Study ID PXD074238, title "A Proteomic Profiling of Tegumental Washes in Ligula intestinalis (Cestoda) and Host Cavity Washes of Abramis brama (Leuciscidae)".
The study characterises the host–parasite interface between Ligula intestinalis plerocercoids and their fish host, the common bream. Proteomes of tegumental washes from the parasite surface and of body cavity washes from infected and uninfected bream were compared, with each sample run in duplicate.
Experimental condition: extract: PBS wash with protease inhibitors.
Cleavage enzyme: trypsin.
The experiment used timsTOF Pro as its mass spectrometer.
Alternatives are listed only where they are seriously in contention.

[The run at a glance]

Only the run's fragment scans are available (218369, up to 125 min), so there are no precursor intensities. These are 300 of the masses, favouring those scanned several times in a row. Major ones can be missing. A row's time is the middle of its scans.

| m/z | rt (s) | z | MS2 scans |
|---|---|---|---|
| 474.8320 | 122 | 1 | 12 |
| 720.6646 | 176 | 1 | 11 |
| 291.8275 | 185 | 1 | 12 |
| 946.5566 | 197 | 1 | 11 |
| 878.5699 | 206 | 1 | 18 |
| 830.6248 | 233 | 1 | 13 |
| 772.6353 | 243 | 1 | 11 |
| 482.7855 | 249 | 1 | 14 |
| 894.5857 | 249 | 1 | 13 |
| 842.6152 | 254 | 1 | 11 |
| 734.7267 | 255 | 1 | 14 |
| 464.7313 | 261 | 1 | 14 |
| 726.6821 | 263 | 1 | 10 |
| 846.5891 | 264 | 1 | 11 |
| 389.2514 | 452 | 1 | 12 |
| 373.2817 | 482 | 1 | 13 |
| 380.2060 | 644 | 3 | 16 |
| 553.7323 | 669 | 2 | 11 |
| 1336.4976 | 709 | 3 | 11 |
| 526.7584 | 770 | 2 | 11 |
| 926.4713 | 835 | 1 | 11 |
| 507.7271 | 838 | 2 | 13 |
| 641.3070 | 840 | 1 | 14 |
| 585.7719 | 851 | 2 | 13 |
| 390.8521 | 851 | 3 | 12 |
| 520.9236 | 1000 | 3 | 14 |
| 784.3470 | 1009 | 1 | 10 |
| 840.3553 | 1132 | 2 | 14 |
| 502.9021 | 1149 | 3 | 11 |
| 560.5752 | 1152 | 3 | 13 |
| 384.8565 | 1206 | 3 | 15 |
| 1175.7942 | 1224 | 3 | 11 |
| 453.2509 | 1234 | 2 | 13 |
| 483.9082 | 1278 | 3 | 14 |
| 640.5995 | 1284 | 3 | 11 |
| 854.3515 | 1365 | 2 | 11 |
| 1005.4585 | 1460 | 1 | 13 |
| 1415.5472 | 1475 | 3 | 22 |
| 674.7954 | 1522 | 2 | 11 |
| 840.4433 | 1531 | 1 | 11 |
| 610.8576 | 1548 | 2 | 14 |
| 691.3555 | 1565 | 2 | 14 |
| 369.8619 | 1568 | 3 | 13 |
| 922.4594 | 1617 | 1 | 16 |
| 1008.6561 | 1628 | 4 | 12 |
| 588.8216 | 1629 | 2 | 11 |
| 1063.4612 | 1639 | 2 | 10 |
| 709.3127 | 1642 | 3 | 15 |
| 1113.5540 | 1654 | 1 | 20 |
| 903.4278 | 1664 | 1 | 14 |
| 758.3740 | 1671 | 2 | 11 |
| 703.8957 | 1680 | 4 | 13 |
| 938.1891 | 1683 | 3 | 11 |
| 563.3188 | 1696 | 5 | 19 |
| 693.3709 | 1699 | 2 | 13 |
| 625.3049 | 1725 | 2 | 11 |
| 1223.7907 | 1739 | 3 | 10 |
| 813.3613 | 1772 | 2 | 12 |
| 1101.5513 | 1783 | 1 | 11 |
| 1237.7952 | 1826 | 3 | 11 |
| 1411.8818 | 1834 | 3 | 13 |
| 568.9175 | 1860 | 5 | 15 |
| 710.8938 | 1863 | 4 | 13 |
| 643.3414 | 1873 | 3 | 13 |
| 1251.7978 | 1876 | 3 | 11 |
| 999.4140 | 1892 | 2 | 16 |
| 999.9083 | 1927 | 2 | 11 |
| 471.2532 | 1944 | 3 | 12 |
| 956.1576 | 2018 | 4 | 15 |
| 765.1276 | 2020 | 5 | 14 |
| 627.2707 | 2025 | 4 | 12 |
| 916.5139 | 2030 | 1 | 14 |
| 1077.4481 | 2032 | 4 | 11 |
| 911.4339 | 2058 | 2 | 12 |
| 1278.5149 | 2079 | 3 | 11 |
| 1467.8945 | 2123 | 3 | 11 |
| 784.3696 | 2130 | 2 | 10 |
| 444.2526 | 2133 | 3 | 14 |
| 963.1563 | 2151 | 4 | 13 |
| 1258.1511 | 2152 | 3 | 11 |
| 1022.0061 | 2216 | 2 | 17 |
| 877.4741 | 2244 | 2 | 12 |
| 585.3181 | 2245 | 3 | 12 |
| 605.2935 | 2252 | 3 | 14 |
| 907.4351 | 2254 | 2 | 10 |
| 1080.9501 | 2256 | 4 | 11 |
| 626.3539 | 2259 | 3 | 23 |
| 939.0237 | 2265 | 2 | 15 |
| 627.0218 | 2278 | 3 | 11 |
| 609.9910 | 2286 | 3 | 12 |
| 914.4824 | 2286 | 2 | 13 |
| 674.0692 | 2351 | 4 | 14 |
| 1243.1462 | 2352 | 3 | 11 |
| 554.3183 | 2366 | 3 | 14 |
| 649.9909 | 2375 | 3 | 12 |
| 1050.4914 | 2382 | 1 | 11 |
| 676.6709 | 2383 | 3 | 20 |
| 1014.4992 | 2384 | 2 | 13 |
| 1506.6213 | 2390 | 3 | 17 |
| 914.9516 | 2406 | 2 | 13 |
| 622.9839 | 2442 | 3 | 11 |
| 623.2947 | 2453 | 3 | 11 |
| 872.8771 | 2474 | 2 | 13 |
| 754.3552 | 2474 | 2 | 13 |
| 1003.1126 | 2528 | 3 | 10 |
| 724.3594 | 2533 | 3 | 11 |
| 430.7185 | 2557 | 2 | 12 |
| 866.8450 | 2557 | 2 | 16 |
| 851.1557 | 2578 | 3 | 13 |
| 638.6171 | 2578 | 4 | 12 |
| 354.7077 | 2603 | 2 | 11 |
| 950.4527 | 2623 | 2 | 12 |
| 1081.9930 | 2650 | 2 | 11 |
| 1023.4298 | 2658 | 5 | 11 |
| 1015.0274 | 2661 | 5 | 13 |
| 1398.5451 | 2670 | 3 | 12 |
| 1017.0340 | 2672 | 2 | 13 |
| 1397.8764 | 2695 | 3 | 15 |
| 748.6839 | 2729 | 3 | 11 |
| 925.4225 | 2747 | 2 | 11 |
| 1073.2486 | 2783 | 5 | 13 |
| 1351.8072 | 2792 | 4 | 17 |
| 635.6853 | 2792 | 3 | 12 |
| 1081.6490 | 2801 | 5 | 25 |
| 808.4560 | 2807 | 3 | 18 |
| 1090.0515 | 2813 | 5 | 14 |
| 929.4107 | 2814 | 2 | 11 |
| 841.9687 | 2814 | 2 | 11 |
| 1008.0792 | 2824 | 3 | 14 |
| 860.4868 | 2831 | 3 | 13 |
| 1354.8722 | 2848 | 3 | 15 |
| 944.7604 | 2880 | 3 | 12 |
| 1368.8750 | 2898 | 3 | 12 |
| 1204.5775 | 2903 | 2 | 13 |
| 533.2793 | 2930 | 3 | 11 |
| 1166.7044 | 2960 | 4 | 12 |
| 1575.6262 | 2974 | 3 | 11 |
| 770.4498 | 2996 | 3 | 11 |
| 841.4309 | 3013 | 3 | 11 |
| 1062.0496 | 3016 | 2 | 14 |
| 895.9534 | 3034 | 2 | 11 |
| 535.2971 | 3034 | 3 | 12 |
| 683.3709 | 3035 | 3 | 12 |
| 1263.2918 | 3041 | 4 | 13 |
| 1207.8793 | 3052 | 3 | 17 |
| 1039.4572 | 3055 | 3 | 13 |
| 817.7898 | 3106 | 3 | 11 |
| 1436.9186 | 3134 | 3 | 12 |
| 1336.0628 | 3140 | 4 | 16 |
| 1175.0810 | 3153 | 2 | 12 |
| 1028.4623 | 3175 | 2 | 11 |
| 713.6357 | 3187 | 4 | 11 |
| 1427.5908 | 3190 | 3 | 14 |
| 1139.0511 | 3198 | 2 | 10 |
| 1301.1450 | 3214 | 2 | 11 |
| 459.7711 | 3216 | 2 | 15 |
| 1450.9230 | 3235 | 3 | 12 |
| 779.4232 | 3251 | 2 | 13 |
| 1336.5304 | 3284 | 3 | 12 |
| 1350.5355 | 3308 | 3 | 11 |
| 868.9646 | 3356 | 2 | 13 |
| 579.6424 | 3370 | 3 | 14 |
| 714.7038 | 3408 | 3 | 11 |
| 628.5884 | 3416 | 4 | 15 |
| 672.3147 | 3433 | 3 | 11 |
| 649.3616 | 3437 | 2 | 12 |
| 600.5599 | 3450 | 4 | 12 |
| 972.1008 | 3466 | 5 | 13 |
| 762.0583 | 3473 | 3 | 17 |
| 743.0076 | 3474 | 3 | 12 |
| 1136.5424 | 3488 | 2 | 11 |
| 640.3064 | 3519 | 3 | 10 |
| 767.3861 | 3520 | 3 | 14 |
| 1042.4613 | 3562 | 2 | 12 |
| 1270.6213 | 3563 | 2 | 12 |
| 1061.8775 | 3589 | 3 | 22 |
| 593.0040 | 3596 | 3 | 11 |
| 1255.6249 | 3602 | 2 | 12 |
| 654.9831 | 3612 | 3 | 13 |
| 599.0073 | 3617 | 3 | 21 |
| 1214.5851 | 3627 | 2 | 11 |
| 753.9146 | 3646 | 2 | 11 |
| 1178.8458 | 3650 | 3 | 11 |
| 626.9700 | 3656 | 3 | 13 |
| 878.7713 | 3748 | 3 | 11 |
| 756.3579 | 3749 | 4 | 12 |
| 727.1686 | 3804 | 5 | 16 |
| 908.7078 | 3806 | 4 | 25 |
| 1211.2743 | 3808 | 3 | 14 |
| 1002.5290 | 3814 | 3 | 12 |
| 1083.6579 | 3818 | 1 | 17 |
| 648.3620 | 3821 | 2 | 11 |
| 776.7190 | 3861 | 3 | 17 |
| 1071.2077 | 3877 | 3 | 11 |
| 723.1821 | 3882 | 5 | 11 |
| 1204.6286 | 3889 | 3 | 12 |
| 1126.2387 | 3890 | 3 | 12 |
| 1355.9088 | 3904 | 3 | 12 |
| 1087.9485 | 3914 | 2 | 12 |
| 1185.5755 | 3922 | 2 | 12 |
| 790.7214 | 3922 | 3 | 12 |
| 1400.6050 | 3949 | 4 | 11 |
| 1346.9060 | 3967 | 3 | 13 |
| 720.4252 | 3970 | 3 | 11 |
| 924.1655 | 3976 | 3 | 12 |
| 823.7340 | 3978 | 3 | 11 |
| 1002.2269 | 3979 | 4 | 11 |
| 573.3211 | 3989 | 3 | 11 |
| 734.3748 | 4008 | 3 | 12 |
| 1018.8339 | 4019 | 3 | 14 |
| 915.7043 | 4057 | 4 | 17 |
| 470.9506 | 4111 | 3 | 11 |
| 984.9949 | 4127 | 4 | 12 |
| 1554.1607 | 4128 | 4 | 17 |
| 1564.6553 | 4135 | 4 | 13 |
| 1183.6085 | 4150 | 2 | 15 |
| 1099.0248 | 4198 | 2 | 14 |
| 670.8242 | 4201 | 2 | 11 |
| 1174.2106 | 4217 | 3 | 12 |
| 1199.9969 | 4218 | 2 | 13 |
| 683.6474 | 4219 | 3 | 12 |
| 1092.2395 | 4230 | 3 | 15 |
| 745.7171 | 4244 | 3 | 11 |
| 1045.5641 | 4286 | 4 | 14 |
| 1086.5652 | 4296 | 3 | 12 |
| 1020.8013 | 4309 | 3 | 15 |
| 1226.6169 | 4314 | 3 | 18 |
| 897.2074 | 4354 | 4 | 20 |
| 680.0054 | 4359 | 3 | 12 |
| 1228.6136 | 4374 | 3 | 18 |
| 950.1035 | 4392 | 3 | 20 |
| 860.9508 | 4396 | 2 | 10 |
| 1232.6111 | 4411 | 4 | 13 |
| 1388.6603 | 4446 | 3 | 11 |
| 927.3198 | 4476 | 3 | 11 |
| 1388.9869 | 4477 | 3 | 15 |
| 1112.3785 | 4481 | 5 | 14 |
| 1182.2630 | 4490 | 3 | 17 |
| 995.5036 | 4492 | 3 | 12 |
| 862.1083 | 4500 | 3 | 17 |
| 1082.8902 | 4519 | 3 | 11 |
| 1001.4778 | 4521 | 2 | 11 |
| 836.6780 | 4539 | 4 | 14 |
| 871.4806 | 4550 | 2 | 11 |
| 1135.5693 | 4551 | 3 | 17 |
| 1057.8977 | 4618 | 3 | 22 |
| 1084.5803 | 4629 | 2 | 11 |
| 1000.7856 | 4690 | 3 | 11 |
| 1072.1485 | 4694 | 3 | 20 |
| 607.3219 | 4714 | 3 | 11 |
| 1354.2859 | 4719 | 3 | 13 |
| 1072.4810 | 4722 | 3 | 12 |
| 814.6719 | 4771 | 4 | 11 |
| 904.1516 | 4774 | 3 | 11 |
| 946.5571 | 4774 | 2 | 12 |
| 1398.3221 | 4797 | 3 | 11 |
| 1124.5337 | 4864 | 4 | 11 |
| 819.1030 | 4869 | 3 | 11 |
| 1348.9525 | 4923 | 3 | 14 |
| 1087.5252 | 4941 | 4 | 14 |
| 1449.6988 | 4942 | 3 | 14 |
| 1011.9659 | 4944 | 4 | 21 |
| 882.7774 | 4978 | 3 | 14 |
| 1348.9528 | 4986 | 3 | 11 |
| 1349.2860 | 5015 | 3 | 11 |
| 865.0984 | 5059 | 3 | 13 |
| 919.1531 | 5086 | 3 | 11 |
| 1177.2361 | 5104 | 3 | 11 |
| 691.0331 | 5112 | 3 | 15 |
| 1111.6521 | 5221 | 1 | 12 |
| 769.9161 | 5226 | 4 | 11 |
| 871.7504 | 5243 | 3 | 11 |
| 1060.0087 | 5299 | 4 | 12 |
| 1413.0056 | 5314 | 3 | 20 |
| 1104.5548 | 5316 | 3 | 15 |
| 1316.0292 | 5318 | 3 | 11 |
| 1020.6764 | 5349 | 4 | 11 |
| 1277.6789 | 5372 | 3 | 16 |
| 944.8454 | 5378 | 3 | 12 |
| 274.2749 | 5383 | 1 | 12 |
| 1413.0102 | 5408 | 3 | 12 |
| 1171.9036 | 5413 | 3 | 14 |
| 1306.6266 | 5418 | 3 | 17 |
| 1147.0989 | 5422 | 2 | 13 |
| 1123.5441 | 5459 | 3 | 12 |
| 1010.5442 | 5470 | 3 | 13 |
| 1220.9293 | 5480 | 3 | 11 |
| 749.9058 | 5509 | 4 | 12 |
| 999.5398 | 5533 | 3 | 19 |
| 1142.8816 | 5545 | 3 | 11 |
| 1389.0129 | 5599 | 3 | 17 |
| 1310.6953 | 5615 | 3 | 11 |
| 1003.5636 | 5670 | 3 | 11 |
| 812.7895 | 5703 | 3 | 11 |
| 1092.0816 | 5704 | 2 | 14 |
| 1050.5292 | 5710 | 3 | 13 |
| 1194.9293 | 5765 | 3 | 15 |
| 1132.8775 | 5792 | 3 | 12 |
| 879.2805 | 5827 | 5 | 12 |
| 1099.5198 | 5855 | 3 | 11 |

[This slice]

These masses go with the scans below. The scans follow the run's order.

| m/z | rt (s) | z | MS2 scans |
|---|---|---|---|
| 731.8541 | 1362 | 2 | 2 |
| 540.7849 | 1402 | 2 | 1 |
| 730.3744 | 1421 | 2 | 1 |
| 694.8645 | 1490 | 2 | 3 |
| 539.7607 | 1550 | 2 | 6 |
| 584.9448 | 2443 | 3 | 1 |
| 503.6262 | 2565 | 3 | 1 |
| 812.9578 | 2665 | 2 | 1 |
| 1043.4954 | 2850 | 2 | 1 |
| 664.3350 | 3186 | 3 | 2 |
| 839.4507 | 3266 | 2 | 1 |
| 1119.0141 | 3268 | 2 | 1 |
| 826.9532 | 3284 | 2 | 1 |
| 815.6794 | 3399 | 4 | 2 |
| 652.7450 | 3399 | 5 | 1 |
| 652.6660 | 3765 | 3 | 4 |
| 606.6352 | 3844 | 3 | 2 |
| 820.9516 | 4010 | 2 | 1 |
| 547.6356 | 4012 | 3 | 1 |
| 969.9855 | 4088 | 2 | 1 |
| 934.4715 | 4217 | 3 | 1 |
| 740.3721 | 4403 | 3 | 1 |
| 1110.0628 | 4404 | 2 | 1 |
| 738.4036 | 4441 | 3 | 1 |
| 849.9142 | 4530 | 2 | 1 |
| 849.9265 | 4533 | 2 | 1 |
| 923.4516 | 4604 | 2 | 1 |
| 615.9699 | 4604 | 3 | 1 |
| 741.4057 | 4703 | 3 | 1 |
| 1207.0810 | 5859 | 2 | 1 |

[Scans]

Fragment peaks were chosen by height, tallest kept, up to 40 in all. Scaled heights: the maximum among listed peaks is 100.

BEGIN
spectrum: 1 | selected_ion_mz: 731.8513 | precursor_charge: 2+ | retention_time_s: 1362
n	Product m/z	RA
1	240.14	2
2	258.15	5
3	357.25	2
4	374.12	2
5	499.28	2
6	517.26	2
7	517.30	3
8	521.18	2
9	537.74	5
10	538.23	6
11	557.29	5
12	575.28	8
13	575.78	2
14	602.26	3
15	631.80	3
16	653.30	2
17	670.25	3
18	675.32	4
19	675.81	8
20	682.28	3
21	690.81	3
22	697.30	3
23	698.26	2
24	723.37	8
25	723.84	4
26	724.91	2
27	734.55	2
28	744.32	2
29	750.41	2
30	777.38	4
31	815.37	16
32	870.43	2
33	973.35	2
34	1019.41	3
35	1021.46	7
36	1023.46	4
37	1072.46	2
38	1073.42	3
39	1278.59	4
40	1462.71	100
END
Peaks accounted for: [(517.30, "y4"), (777.38, "y6"), (1021.46, "y8"), (575.28, "y9++"), (1278.59, "y10"), (675.32, "y11++"), (557.29, "b5"), (815.37, "b7"), (538.23, "b9++"), (602.26, "b10++"), (499.28, "y4-H2O"), (1462.71, "prec"), (374.12, "internal DEE")]
Rank 1: LAEKDEEMEQIK
Confidence: 0.50
Runners-up: IAEKDEEMEQIK - 0.50

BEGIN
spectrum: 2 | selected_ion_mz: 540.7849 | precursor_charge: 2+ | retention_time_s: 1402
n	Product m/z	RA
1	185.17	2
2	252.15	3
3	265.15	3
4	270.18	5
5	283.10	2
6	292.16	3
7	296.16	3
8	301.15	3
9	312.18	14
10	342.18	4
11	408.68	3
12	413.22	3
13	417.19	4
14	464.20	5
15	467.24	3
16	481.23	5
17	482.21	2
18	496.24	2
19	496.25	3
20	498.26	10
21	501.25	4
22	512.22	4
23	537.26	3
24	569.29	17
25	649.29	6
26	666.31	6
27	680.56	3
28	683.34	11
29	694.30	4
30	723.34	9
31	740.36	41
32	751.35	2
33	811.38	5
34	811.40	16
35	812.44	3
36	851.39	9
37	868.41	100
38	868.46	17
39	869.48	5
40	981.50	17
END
Peaks accounted for: [(312.18, "y2"), (498.26, "y3"), (569.29, "y4"), (683.34, "y5"), (342.18, "y5++"), (740.36, "y6"), (811.40, "y7"), (868.41, "y8"), (981.50, "y9"), (270.18, "b3"), (481.23, "y3-NH3"), (666.31, "y5-NH3"), (723.34, "y6-NH3"), (851.39, "y8-NH3"), (185.17, "a2")]
Rank 1: VIGAGNAWHR
Confidence: 0.99

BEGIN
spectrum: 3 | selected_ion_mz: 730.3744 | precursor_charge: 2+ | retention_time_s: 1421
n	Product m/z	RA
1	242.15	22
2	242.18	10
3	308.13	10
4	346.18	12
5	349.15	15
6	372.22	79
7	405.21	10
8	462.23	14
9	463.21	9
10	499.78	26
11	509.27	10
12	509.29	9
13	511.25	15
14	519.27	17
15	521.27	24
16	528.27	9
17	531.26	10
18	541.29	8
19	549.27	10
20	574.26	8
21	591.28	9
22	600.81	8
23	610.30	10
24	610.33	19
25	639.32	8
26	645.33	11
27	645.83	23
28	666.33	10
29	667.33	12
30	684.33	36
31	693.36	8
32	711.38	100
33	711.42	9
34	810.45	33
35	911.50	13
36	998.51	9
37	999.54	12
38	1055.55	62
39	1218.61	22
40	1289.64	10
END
Peaks accounted for: [(372.22, "y4"), (509.29, "y5"), (610.33, "y6"), (711.38, "y7"), (810.45, "y8"), (911.50, "y9"), (998.51, "y10"), (499.78, "y10++"), (1055.55, "y11"), (528.27, "y11++"), (1218.61, "y12"), (1289.64, "y13"), (645.33, "y13++"), (242.15, "b3"), (405.21, "b4"), (462.23, "b5"), (549.27, "b6"), (693.36, "y7-H2O"), (519.27, "y11-H2O++"), (600.81, "y12-H2O++"), (531.26, "b6-H2O"), (308.13, "internal YGS")]
Rank 1: GIAYGSTVTTHPGAK
Confidence: 0.99

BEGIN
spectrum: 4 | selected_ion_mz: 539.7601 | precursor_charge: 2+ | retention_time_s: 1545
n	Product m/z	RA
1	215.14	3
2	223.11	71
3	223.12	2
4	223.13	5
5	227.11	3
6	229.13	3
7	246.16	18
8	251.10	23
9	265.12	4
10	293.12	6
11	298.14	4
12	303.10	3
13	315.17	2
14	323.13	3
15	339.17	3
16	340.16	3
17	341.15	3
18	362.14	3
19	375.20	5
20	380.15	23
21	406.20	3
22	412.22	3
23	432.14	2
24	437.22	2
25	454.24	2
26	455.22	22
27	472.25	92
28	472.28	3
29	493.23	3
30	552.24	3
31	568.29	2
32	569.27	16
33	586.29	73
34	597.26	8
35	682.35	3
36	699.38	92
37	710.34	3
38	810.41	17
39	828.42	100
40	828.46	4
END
Peaks accounted for: none
Rank 1: unassigned

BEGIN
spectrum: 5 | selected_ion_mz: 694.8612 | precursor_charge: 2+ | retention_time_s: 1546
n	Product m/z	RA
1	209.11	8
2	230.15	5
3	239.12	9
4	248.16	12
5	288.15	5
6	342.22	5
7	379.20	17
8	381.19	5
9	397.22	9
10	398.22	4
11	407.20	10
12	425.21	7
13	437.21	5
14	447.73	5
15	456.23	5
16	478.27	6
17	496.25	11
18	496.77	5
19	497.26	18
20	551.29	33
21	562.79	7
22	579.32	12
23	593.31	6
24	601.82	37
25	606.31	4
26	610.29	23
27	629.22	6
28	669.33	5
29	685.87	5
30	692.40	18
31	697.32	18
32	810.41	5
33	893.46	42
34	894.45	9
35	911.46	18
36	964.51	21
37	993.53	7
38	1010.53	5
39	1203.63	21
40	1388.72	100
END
Peaks accounted for: none
Rank 1: unidentified

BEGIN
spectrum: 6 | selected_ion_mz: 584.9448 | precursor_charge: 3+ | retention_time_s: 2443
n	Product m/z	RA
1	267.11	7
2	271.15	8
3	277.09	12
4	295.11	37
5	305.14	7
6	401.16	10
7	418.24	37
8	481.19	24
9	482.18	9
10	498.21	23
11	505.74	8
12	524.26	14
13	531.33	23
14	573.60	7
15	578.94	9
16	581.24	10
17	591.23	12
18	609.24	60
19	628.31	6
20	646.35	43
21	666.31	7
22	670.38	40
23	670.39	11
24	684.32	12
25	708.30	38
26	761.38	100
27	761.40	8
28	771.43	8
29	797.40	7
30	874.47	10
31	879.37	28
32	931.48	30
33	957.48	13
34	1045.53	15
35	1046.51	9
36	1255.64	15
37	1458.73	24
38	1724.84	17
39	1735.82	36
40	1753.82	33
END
Peaks accounted for: [(418.24, "y3"), (531.33, "y4"), (646.35, "y5"), (761.38, "y6"), (874.47, "y7"), (931.48, "y8"), (1045.53, "y9"), (1458.73, "y12"), (295.11, "b2"), (481.19, "b3"), (609.24, "b4"), (708.30, "b5"), (879.37, "b7"), (1255.64, "y11-NH3"), (628.31, "y11-NH3++"), (277.09, "b2-H2O"), (591.23, "b4-H2O"), (267.11, "a2"), (581.24, "a4"), (578.94, "prec-H2O+++"), (401.16, "internal GLDD")]
Rank 1: (fo)-HEWQVNGLDDIKDR
Confidence: 0.85
Runners-up: something unlisted - 0.15

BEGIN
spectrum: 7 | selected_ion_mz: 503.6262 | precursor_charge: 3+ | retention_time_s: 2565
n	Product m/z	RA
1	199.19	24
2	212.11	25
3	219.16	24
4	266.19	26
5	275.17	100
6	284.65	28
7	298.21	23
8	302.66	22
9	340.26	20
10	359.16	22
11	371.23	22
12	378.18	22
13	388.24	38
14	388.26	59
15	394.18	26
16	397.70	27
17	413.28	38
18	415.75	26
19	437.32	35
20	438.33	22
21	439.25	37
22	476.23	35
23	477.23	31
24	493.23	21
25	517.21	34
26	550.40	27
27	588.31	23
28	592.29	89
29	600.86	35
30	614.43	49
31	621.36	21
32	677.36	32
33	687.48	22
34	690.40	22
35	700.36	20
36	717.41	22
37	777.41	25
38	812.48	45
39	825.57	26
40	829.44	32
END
Peaks accounted for: [(275.17, "y3"), (388.26, "y4"), (614.43, "y6"), (371.23, "y4-NH3"), (600.86, "y12-NH3++"), (298.21, "internal ILA"), (340.26, "internal LLI"), (394.18, "internal QAGH"), (550.40, "internal PLLIL")]
Rank 1: YQQAGHPLLILAGK
Confidence: 0.60
Runners-up: something unlisted - 0.40

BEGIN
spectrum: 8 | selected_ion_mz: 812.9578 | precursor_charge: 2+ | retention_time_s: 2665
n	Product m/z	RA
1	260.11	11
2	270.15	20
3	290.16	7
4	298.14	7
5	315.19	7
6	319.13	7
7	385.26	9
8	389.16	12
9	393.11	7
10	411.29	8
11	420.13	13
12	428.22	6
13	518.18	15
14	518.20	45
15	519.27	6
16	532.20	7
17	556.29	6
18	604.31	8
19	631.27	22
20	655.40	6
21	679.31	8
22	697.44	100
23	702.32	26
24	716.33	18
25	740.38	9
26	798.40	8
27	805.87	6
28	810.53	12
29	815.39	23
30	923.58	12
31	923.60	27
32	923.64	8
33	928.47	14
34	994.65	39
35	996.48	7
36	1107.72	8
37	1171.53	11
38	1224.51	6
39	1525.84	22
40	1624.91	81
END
Peaks accounted for: [(385.26, "y3"), (697.44, "y6"), (810.53, "y7"), (923.60, "y8"), (994.65, "y9"), (1107.72, "y10"), (1525.84, "y13"), (260.11, "b2"), (389.16, "b3"), (518.20, "b4"), (631.27, "b5"), (702.32, "b6"), (815.39, "b7"), (928.47, "b8"), (1624.91, "prec")]
Rank 1: VC(cam)EEIAIIPSKPLR
Confidence: 0.99

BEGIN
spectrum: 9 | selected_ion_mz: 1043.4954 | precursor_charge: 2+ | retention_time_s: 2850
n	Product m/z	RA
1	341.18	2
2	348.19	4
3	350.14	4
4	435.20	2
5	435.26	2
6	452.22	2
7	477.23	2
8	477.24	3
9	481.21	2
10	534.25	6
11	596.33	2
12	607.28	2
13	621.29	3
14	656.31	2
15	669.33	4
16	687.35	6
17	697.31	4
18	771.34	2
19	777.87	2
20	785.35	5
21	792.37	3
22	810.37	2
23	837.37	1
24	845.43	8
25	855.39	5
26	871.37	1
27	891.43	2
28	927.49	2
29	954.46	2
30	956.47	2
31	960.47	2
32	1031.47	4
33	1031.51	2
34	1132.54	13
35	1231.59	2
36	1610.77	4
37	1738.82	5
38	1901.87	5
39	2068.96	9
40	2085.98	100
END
Peaks accounted for: none
Rank 1: no peptide assigned

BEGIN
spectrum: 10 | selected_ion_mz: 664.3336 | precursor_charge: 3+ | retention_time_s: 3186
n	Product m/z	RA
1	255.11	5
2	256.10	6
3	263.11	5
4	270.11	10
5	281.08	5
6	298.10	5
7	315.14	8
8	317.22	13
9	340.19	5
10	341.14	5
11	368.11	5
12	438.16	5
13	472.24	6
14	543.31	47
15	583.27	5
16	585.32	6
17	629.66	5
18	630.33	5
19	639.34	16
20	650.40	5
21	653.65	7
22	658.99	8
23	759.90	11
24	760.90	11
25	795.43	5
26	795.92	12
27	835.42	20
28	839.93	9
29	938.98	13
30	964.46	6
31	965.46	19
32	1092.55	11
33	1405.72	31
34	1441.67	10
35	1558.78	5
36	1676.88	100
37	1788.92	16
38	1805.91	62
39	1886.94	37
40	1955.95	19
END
Peaks accounted for: none
Rank 1: unidentified

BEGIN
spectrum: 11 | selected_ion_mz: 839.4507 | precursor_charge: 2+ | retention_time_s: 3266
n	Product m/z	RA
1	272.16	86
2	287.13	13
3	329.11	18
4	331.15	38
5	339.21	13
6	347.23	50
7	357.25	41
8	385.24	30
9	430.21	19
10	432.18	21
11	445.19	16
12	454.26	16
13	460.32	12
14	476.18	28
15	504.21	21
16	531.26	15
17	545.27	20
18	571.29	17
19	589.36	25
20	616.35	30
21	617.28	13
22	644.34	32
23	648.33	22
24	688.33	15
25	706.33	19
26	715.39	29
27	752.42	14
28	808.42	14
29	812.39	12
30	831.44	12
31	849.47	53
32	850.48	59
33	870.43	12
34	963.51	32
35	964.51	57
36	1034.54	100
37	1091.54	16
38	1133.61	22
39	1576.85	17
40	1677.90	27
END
Peaks accounted for: none
Rank 1: no confident match

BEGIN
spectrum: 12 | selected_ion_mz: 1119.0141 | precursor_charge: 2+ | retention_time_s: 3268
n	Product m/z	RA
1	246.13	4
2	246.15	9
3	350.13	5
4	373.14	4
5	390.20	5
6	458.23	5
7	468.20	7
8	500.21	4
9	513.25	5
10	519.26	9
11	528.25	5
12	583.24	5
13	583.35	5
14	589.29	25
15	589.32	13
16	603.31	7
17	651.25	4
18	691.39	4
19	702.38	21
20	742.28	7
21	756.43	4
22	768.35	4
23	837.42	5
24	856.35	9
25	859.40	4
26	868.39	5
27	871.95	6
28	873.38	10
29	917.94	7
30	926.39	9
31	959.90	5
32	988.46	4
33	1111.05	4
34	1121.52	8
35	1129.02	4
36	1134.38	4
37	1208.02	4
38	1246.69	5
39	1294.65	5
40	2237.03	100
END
Peaks accounted for: [(390.20, "y3"), (589.29, "y5"), (702.38, "y6"), (373.14, "b4"), (873.38, "b8"), (468.20, "b5-H2O"), (583.24, "b6-NH3"), (742.28, "b7-H2O"), (856.35, "b8-NH3"), (2237.03, "prec")]
Rank 1: EADGLNC(cam)LAYDEAIIAQQDK
Confidence: 0.90

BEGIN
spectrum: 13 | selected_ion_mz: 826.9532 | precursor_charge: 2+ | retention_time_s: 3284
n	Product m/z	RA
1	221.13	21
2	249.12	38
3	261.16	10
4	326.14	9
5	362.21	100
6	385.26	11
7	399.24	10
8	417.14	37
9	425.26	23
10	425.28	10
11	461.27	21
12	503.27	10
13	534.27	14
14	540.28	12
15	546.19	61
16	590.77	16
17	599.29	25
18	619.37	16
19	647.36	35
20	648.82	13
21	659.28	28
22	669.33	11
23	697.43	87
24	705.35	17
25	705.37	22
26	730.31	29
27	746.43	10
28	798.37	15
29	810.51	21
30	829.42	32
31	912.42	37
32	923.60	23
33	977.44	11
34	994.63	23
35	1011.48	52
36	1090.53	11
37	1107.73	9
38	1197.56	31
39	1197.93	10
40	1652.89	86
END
Relative to scan 8, the neutral mass is about 27.99 Da heavier. The peaks in common include that scan's y3, y6, y7, y8, y9 and y10. Moved by the same mass: scan 8's b3 to 417.14, b4 to 546.19, b5 to 659.28, b6 to 730.31.
Peaks accounted for: [(385.26, "y3"), (697.43, "y6"), (810.51, "y7"), (923.60, "y8"), (994.63, "y9"), (1107.73, "y10"), (417.14, "b3"), (546.19, "b4"), (659.28, "b5"), (730.31, "b6"), (1652.89, "prec")]
Rank 1: (fo)-VC(cam)EEIAIIPSKPLR
Confidence: 0.90

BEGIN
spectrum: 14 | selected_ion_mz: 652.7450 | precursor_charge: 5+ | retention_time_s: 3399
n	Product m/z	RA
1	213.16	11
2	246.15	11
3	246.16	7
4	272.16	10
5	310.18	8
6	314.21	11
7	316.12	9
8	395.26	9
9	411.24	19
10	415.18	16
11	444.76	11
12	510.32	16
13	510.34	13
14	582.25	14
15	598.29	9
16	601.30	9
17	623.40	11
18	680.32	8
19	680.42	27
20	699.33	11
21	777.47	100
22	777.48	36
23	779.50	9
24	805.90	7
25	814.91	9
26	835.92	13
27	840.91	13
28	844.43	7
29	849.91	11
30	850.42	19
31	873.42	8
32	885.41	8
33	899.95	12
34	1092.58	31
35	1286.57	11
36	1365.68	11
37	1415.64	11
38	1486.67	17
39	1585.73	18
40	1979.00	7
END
Peaks accounted for: [(411.24, "y3"), (510.32, "y4"), (623.40, "y5"), (680.42, "y6"), (777.47, "y7"), (1092.58, "y10"), (213.16, "b2"), (314.21, "b3"), (849.91, "b16++"), (444.76, "y8-H2O++"), (395.26, "b4-H2O"), (805.90, "b15-NH3++"), (840.91, "b16-H2O++"), (272.16, "internal LSA"), (415.18, "internal VGEE"), (850.42, "b16++ 13C")]
Rank 1: VITVEDHYKEGGLGEAVLSAVGEEPGIVVHR
Confidence: 0.90

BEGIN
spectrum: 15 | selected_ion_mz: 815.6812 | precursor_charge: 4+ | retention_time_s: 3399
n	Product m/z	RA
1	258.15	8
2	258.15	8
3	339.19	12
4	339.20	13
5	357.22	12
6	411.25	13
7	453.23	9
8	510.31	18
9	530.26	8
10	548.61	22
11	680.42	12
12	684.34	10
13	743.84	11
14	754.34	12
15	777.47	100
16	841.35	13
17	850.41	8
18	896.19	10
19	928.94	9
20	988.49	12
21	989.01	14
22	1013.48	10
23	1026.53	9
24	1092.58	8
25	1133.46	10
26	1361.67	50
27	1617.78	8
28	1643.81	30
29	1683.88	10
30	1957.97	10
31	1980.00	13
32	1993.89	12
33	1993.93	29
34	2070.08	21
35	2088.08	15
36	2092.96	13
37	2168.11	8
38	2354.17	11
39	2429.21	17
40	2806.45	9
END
Same neutral mass as scan 14, in a different charge state and at about the same time. The peaks in common include that scan's y3, y4, y6, y7 and y10.
Peaks accounted for: [(411.25, "y3"), (510.31, "y4"), (680.42, "y6"), (777.47, "y7"), (1092.58, "y10"), (2168.11, "b21"), (2354.17, "b23"), (1980.00, "b19-H2O"), (1026.53, "b20-NH3++"), (258.15, "internal SAV")]
Rank 1: VITVEDHYKEGGLGEAVLSAVGEEPGIVVHR
Confidence: 0.60
Runners-up: something unlisted - 0.40

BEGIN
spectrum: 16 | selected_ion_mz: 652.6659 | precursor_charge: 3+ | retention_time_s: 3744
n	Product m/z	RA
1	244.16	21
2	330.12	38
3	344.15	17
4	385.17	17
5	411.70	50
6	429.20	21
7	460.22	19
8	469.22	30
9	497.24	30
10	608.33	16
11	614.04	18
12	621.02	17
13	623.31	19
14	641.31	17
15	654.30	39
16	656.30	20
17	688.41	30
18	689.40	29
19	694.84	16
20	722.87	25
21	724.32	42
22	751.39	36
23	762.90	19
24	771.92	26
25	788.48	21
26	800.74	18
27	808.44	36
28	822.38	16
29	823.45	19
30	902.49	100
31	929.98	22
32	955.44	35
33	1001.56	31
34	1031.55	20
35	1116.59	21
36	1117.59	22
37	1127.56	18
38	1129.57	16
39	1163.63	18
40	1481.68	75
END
Peaks accounted for: [(688.41, "y5"), (902.49, "y7"), (1001.56, "y8"), (1116.59, "y9"), (608.33, "y10++"), (955.44, "b8"), (497.24, "b4-H2O"), (724.32, "b6-NH3"), (411.70, "b7-H2O++"), (469.22, "b8-H2O++"), (344.15, "internal EVD"), (429.20, "internal VDVD"), (1117.59, "y9 13C")]
Rank 1: QKEEPEVDVDVWEILK
Confidence: 0.90

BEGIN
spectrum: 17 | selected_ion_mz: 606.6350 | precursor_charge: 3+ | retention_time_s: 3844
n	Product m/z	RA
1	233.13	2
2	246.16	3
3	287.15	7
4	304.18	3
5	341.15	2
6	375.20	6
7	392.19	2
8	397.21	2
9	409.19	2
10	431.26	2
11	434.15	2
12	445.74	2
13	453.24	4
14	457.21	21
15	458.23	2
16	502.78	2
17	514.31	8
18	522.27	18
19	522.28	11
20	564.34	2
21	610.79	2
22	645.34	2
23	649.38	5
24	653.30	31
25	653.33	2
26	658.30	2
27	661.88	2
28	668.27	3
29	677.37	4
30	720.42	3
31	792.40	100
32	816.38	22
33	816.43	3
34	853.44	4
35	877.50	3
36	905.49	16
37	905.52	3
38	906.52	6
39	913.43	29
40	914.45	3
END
Peaks accounted for: [(246.16, "y2"), (375.20, "y3"), (522.27, "y4"), (653.30, "y5"), (816.38, "y6"), (913.43, "y7"), (457.21, "y7++"), (304.18, "b2"), (514.31, "b4"), (677.37, "b5"), (792.40, "b6"), (905.49, "b7"), (453.24, "b7++"), (287.15, "b2-NH3"), (649.38, "a5"), (877.50, "a7")]
Rank 1: FRPLYDIPYMFEAR
Confidence: 0.50
Runners-up: FRPIYDIPYMFEAR - 0.50

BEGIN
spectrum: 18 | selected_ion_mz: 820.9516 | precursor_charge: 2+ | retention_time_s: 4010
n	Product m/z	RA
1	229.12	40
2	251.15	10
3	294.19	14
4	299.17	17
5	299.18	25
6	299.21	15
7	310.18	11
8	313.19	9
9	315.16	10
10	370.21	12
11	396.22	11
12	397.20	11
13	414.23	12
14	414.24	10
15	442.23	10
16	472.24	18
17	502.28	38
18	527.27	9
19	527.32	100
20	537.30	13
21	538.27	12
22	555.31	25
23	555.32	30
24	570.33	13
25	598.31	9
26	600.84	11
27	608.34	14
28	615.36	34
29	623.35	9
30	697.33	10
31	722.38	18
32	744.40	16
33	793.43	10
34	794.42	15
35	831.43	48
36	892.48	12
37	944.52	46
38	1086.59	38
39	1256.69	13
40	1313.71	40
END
Peaks accounted for: [(294.19, "y2"), (502.28, "y4"), (615.36, "y5"), (744.40, "y6"), (831.43, "y7"), (944.52, "y8"), (1086.59, "y10"), (1256.69, "y12"), (1313.71, "y13"), (229.12, "b2"), (442.23, "b5"), (555.31, "b6"), (310.18, "b3-H2O"), (537.30, "b6-H2O"), (608.34, "b7-H2O"), (527.32, "a6")]
Rank 1: DLVGGLAALSELHAFK
Confidence: 0.99

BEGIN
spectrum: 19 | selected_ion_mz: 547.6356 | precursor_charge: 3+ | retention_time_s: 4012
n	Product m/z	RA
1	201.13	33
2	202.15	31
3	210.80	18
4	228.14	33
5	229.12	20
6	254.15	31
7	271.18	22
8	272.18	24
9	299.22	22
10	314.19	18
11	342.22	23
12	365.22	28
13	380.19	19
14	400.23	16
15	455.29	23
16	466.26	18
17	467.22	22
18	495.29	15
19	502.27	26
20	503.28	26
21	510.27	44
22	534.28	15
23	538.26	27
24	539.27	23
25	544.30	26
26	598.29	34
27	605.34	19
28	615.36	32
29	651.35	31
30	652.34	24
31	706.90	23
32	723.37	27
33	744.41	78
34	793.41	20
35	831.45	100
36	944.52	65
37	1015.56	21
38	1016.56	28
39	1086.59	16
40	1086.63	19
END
The same neutral mass as scan 18, at another charge and at about the same time. Shared peaks include that scan's b2, y4, y5, y6, y7, y8 and y10.
Peaks accounted for: [(365.22, "y3"), (502.27, "y4"), (615.36, "y5"), (744.41, "y6"), (831.45, "y7"), (944.52, "y8"), (1015.56, "y9"), (1086.59, "y10"), (706.90, "y14++"), (229.12, "b2"), (380.19, "internal ELH"), (467.22, "internal SELH")]
Rank 1: DLVGGLAALSELHAFK
Confidence: 0.99

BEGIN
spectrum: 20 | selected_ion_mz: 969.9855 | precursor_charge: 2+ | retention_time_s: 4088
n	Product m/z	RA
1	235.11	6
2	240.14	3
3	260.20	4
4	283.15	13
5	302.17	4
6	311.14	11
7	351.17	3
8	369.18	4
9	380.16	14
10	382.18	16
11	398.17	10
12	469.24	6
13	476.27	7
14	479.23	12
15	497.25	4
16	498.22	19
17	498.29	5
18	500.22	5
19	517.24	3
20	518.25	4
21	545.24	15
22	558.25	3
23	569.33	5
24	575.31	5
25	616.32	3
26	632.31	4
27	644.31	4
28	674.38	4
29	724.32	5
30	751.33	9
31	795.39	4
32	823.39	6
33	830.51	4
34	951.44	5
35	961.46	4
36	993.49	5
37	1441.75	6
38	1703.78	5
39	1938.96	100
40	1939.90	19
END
Peaks accounted for: [(260.20, "y2"), (1441.75, "y12"), (240.14, "b2"), (369.18, "b3"), (498.22, "b4"), (724.32, "b6"), (823.39, "b7"), (351.17, "b3-H2O"), (795.39, "a7"), (961.46, "prec-NH3++"), (1938.96, "prec")]
Rank 1: (pyro)-QKEEPEVDVDVWEILK
Confidence: 0.90

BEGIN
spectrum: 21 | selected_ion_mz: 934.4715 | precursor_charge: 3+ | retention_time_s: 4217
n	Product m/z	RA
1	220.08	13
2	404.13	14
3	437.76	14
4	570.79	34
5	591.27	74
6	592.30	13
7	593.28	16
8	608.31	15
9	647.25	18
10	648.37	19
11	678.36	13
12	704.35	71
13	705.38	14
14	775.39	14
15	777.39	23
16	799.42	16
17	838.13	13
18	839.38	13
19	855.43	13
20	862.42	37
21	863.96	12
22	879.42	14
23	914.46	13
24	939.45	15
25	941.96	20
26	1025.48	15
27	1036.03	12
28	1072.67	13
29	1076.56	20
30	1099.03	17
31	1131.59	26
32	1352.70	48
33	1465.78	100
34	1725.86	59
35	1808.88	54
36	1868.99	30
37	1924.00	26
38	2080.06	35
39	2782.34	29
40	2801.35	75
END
Peaks accounted for: [(591.27, "y5"), (704.35, "y6"), (775.39, "y7"), (862.42, "y8"), (1076.56, "y10"), (1352.70, "b13"), (1465.78, "b14"), (1725.86, "b16"), (1808.88, "b17-H2O"), (2080.06, "b20-H2O")]
Rank 1: IVGC(cam)THITAQTAVLMETLSALGAQC(cam)R
Confidence: 0.90

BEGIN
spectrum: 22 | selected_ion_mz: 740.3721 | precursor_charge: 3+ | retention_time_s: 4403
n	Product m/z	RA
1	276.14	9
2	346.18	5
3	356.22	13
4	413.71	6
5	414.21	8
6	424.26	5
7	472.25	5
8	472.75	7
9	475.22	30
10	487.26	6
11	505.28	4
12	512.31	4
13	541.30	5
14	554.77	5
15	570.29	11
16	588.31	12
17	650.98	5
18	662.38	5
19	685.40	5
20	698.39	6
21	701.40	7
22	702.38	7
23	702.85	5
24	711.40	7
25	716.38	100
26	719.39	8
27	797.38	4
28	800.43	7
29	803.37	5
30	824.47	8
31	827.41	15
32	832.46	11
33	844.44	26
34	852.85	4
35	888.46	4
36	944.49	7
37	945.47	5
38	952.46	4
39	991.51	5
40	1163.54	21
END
Peaks accounted for: [(505.28, "y4"), (716.38, "y6"), (844.44, "y7"), (991.51, "y8"), (1163.54, "y10"), (702.85, "y12++"), (346.18, "b3"), (475.22, "b4"), (588.31, "b5"), (701.40, "b6"), (827.41, "y7-NH3"), (414.21, "y7-NH3++"), (570.29, "b5-H2O"), (276.14, "internal FQ"), (356.22, "internal LEL"), (487.26, "internal MLEL")]
Rank 1: TMLELLNQLDGFQPNMQVK
Confidence: 0.99

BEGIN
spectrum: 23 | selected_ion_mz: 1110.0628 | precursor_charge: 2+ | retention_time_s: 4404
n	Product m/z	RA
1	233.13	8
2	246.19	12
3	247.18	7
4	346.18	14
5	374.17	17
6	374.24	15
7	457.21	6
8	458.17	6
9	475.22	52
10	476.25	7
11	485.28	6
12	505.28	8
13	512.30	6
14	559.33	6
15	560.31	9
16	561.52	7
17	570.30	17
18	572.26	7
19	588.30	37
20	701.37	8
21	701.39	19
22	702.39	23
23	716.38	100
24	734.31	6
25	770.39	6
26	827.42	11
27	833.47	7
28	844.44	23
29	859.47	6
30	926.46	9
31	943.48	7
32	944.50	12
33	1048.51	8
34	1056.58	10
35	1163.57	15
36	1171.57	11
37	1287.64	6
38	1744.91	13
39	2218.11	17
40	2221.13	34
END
The same neutral mass as scan 22, in a different charge state and at about the same time. Shared peaks include that scan's b3, b4, b5, b6, y4, y6, y7 and y10.
Peaks accounted for: [(246.19, "y2"), (374.24, "y3"), (505.28, "y4"), (716.38, "y6"), (844.44, "y7"), (1048.51, "y9"), (1163.57, "y10"), (1744.91, "y15"), (346.18, "b3"), (475.22, "b4"), (588.30, "b5"), (701.39, "b6"), (943.48, "b8"), (1056.58, "b9"), (827.42, "y7-NH3"), (457.21, "b4-H2O"), (570.30, "b5-H2O"), (926.46, "b8-NH3"), (560.31, "a5"), (374.17, "internal MLE")]
Rank 1: TMLELLNQLDGFQPNMQVK
Confidence: 0.99

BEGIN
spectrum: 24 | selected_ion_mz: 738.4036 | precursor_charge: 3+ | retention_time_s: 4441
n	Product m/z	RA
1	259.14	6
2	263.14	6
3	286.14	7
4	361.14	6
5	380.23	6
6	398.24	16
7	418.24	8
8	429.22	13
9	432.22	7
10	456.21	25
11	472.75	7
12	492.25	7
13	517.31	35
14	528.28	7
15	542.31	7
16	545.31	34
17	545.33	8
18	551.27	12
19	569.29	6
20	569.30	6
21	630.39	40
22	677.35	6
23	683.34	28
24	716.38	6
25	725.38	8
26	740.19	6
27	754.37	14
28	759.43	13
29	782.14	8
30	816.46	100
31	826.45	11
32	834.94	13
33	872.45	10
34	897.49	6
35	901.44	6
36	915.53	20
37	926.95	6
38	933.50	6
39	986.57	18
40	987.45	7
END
Peaks accounted for: [(517.31, "y4"), (630.39, "y5"), (759.43, "y6"), (816.46, "y7"), (915.53, "y8"), (986.57, "y9"), (834.94, "y15++"), (398.24, "b5"), (545.31, "b6"), (872.45, "b9"), (259.14, "y2-NH3"), (286.14, "internal VGE"), (456.21, "internal PTEQ"), (683.34, "internal PTEQLN")]
Rank 1: VGIGAFPTEQLNAVGELLQTR
Confidence: 0.90

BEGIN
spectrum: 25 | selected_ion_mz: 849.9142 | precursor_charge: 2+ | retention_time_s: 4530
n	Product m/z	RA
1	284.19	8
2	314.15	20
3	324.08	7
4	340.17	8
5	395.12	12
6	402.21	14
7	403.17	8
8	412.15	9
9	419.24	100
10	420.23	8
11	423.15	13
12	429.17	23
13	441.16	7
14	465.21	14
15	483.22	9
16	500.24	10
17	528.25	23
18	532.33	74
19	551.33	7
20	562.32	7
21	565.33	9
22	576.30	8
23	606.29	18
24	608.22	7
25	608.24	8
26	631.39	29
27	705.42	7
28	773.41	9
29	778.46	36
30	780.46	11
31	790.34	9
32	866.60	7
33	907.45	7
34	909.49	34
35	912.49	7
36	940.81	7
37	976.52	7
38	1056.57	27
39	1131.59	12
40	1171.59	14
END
Peaks accounted for: [(419.24, "y3"), (532.33, "y4"), (631.39, "y5"), (778.46, "y6"), (909.49, "y7"), (1056.57, "y8"), (1171.59, "y9"), (314.15, "b3"), (429.17, "b4"), (528.25, "b5"), (790.34, "b7"), (402.21, "y3-NH3"), (500.24, "a5")]
Rank 1: ANQDVDFMFVLPFR
Confidence: 0.99

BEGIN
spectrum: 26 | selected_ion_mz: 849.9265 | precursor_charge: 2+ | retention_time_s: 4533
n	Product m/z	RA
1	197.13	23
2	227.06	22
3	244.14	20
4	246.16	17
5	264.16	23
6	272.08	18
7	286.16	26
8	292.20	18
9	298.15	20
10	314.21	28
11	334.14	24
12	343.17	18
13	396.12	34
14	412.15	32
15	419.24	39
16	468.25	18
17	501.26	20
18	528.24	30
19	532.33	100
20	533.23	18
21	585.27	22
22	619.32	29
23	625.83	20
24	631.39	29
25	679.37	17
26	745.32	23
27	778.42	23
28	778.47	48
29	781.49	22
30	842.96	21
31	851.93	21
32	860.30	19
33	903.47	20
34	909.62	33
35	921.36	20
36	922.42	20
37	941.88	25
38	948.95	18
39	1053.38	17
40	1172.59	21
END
The same precursor as scan 25 and at about the same time. Shared peaks include scan 25's b5, y3, y4, y5 and y6.
Peaks accounted for: [(419.24, "y3"), (532.33, "y4"), (631.39, "y5"), (778.47, "y6"), (528.24, "b5"), (412.15, "b4-NH3")]
Rank 1: ANQDVDFMFVLPFR
Confidence: 0.90

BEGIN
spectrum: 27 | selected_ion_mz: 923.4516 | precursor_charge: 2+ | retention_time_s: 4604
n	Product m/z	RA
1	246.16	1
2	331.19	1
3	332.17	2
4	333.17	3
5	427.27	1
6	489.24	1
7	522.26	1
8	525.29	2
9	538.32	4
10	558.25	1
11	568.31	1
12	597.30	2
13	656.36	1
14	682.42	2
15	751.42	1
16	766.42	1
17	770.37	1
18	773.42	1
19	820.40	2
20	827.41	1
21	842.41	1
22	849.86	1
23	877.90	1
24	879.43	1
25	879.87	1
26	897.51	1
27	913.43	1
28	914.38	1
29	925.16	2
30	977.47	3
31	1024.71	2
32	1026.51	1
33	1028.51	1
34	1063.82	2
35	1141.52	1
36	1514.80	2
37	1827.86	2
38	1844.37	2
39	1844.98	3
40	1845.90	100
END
Peaks accounted for: [(246.16, "y2"), (522.26, "y4"), (913.43, "y7"), (1026.51, "y8"), (1141.52, "y9"), (332.17, "b2"), (820.40, "b6"), (597.30, "b9++"), (525.29, "b4-NH3"), (827.41, "b13-H2O++"), (1845.90, "prec")]
Rank 1: (fo)-FRPIYDIPYMFEAR
Confidence: 0.25
Runners-up: (fo)-FRPLYDIPYMFEAR - 0.10; something unlisted - 0.65

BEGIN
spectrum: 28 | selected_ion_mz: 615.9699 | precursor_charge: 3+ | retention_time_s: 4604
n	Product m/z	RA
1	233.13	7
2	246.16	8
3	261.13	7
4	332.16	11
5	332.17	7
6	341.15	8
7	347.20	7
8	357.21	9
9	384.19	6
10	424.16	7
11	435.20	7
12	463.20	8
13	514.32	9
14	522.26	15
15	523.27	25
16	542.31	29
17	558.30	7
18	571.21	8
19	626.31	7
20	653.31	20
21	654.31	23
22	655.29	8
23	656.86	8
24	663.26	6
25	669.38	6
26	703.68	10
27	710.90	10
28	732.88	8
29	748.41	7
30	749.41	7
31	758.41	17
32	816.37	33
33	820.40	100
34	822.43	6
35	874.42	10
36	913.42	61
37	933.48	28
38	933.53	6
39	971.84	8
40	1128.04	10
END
Peaks accounted for: [(522.26, "y4"), (653.31, "y5"), (816.37, "y6"), (913.42, "y7"), (332.17, "b2"), (542.31, "b4"), (820.40, "b6"), (933.48, "b7"), (654.31, "b10-NH3++"), (514.32, "a4")]
Rank 1: (fo)-FRPIYDIPYMFEAR
Confidence: 0.55
Runners-up: (fo)-FRPLYDIPYMFEAR - 0.25; something unlisted - 0.20

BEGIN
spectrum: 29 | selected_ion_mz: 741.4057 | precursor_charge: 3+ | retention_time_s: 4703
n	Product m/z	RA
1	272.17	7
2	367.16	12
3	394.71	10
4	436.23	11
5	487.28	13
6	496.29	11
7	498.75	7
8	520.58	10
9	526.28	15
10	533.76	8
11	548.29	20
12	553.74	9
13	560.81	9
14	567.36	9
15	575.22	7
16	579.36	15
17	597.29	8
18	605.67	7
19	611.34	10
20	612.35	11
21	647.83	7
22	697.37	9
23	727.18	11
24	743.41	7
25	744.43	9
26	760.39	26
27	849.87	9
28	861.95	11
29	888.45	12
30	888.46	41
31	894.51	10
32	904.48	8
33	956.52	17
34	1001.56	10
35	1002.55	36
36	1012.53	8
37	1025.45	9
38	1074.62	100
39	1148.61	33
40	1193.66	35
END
Peaks accounted for: [(1074.62, "y10"), (611.34, "y11++"), (760.39, "b6"), (888.46, "b7"), (1001.56, "b8"), (1148.61, "b9"), (496.29, "internal REPL")]
Rank 1: TREPLYQLFPLGDLVFVSK
Confidence: 0.60
Runners-up: something unlisted - 0.40

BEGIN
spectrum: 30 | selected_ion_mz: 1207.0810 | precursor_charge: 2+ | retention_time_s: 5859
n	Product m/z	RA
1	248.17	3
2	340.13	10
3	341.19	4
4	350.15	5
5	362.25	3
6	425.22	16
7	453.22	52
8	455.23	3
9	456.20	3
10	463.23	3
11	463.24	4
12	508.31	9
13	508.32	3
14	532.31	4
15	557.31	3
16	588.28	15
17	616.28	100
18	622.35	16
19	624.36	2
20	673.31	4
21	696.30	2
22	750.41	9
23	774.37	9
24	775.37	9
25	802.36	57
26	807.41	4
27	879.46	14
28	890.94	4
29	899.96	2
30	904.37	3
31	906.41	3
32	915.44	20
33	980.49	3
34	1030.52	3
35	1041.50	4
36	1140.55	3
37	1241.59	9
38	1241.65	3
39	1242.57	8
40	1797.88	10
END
Peaks accounted for: [(508.32, "y4"), (622.35, "y5"), (750.41, "y6"), (879.46, "y7"), (980.49, "y8"), (1140.55, "y9"), (1241.59, "y10"), (1797.88, "y15"), (340.13, "b3"), (453.22, "b4"), (616.28, "b5"), (802.36, "b6"), (915.44, "b7"), (890.94, "y15-NH3++"), (1041.50, "b9-H2O"), (425.22, "a4"), (588.28, "a5"), (774.37, "a6"), (350.15, "internal YW")]
Rank 1: C(pyrocam)PVLYWLSGLTC(cam)TEQNFITK
Confidence: 0.70
Runners-up: something unlisted - 0.30

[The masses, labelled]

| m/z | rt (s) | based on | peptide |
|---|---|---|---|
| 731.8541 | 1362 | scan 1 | LAEKDEEMEQIK (I or L uncertain) |
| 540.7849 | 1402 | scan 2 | VIGAGNAWHR |
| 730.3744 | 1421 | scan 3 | GIAYGSTVTTHPGAK |
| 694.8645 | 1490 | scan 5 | not assigned |
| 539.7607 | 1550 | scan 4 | not assigned |
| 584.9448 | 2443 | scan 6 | (fo)-HEWQVNGLDDIKDR |
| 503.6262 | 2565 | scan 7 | YQQAGHPLLILAGK (uncertain) |
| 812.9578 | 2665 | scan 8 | VC(cam)EEIAIIPSKPLR |
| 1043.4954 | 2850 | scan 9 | not assigned |
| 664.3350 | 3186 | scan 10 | not assigned |
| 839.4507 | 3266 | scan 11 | not assigned |
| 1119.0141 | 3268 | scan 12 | EADGLNC(cam)LAYDEAIIAQQDK |
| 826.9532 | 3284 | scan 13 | (fo)-VC(cam)EEIAIIPSKPLR |
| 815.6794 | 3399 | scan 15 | VITVEDHYKEGGLGEAVLSAVGEEPGIVVHR (uncertain) |
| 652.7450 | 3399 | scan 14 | VITVEDHYKEGGLGEAVLSAVGEEPGIVVHR |
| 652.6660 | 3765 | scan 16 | QKEEPEVDVDVWEILK |
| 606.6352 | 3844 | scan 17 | FRPLYDIPYMFEAR (I or L uncertain) |
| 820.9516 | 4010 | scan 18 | DLVGGLAALSELHAFK |
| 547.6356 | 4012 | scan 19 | DLVGGLAALSELHAFK |
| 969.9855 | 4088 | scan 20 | (pyro)-QKEEPEVDVDVWEILK |
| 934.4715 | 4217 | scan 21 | IVGC(cam)THITAQTAVLMETLSALGAQC(cam)R |
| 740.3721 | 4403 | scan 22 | TMLELLNQLDGFQPNMQVK |
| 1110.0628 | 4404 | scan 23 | TMLELLNQLDGFQPNMQVK |
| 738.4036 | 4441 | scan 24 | VGIGAFPTEQLNAVGELLQTR |
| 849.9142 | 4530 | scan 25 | ANQDVDFMFVLPFR |
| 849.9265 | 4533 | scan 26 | ANQDVDFMFVLPFR |
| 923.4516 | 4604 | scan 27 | (fo)-FRPIYDIPYMFEAR (only a guess) |
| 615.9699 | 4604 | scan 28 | (fo)-FRPIYDIPYMFEAR (I or L uncertain) |
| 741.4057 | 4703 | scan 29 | TREPLYQLFPLGDLVFVSK (uncertain) |
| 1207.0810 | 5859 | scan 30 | C(pyrocam)PVLYWLSGLTC(cam)TEQNFITK (uncertain) |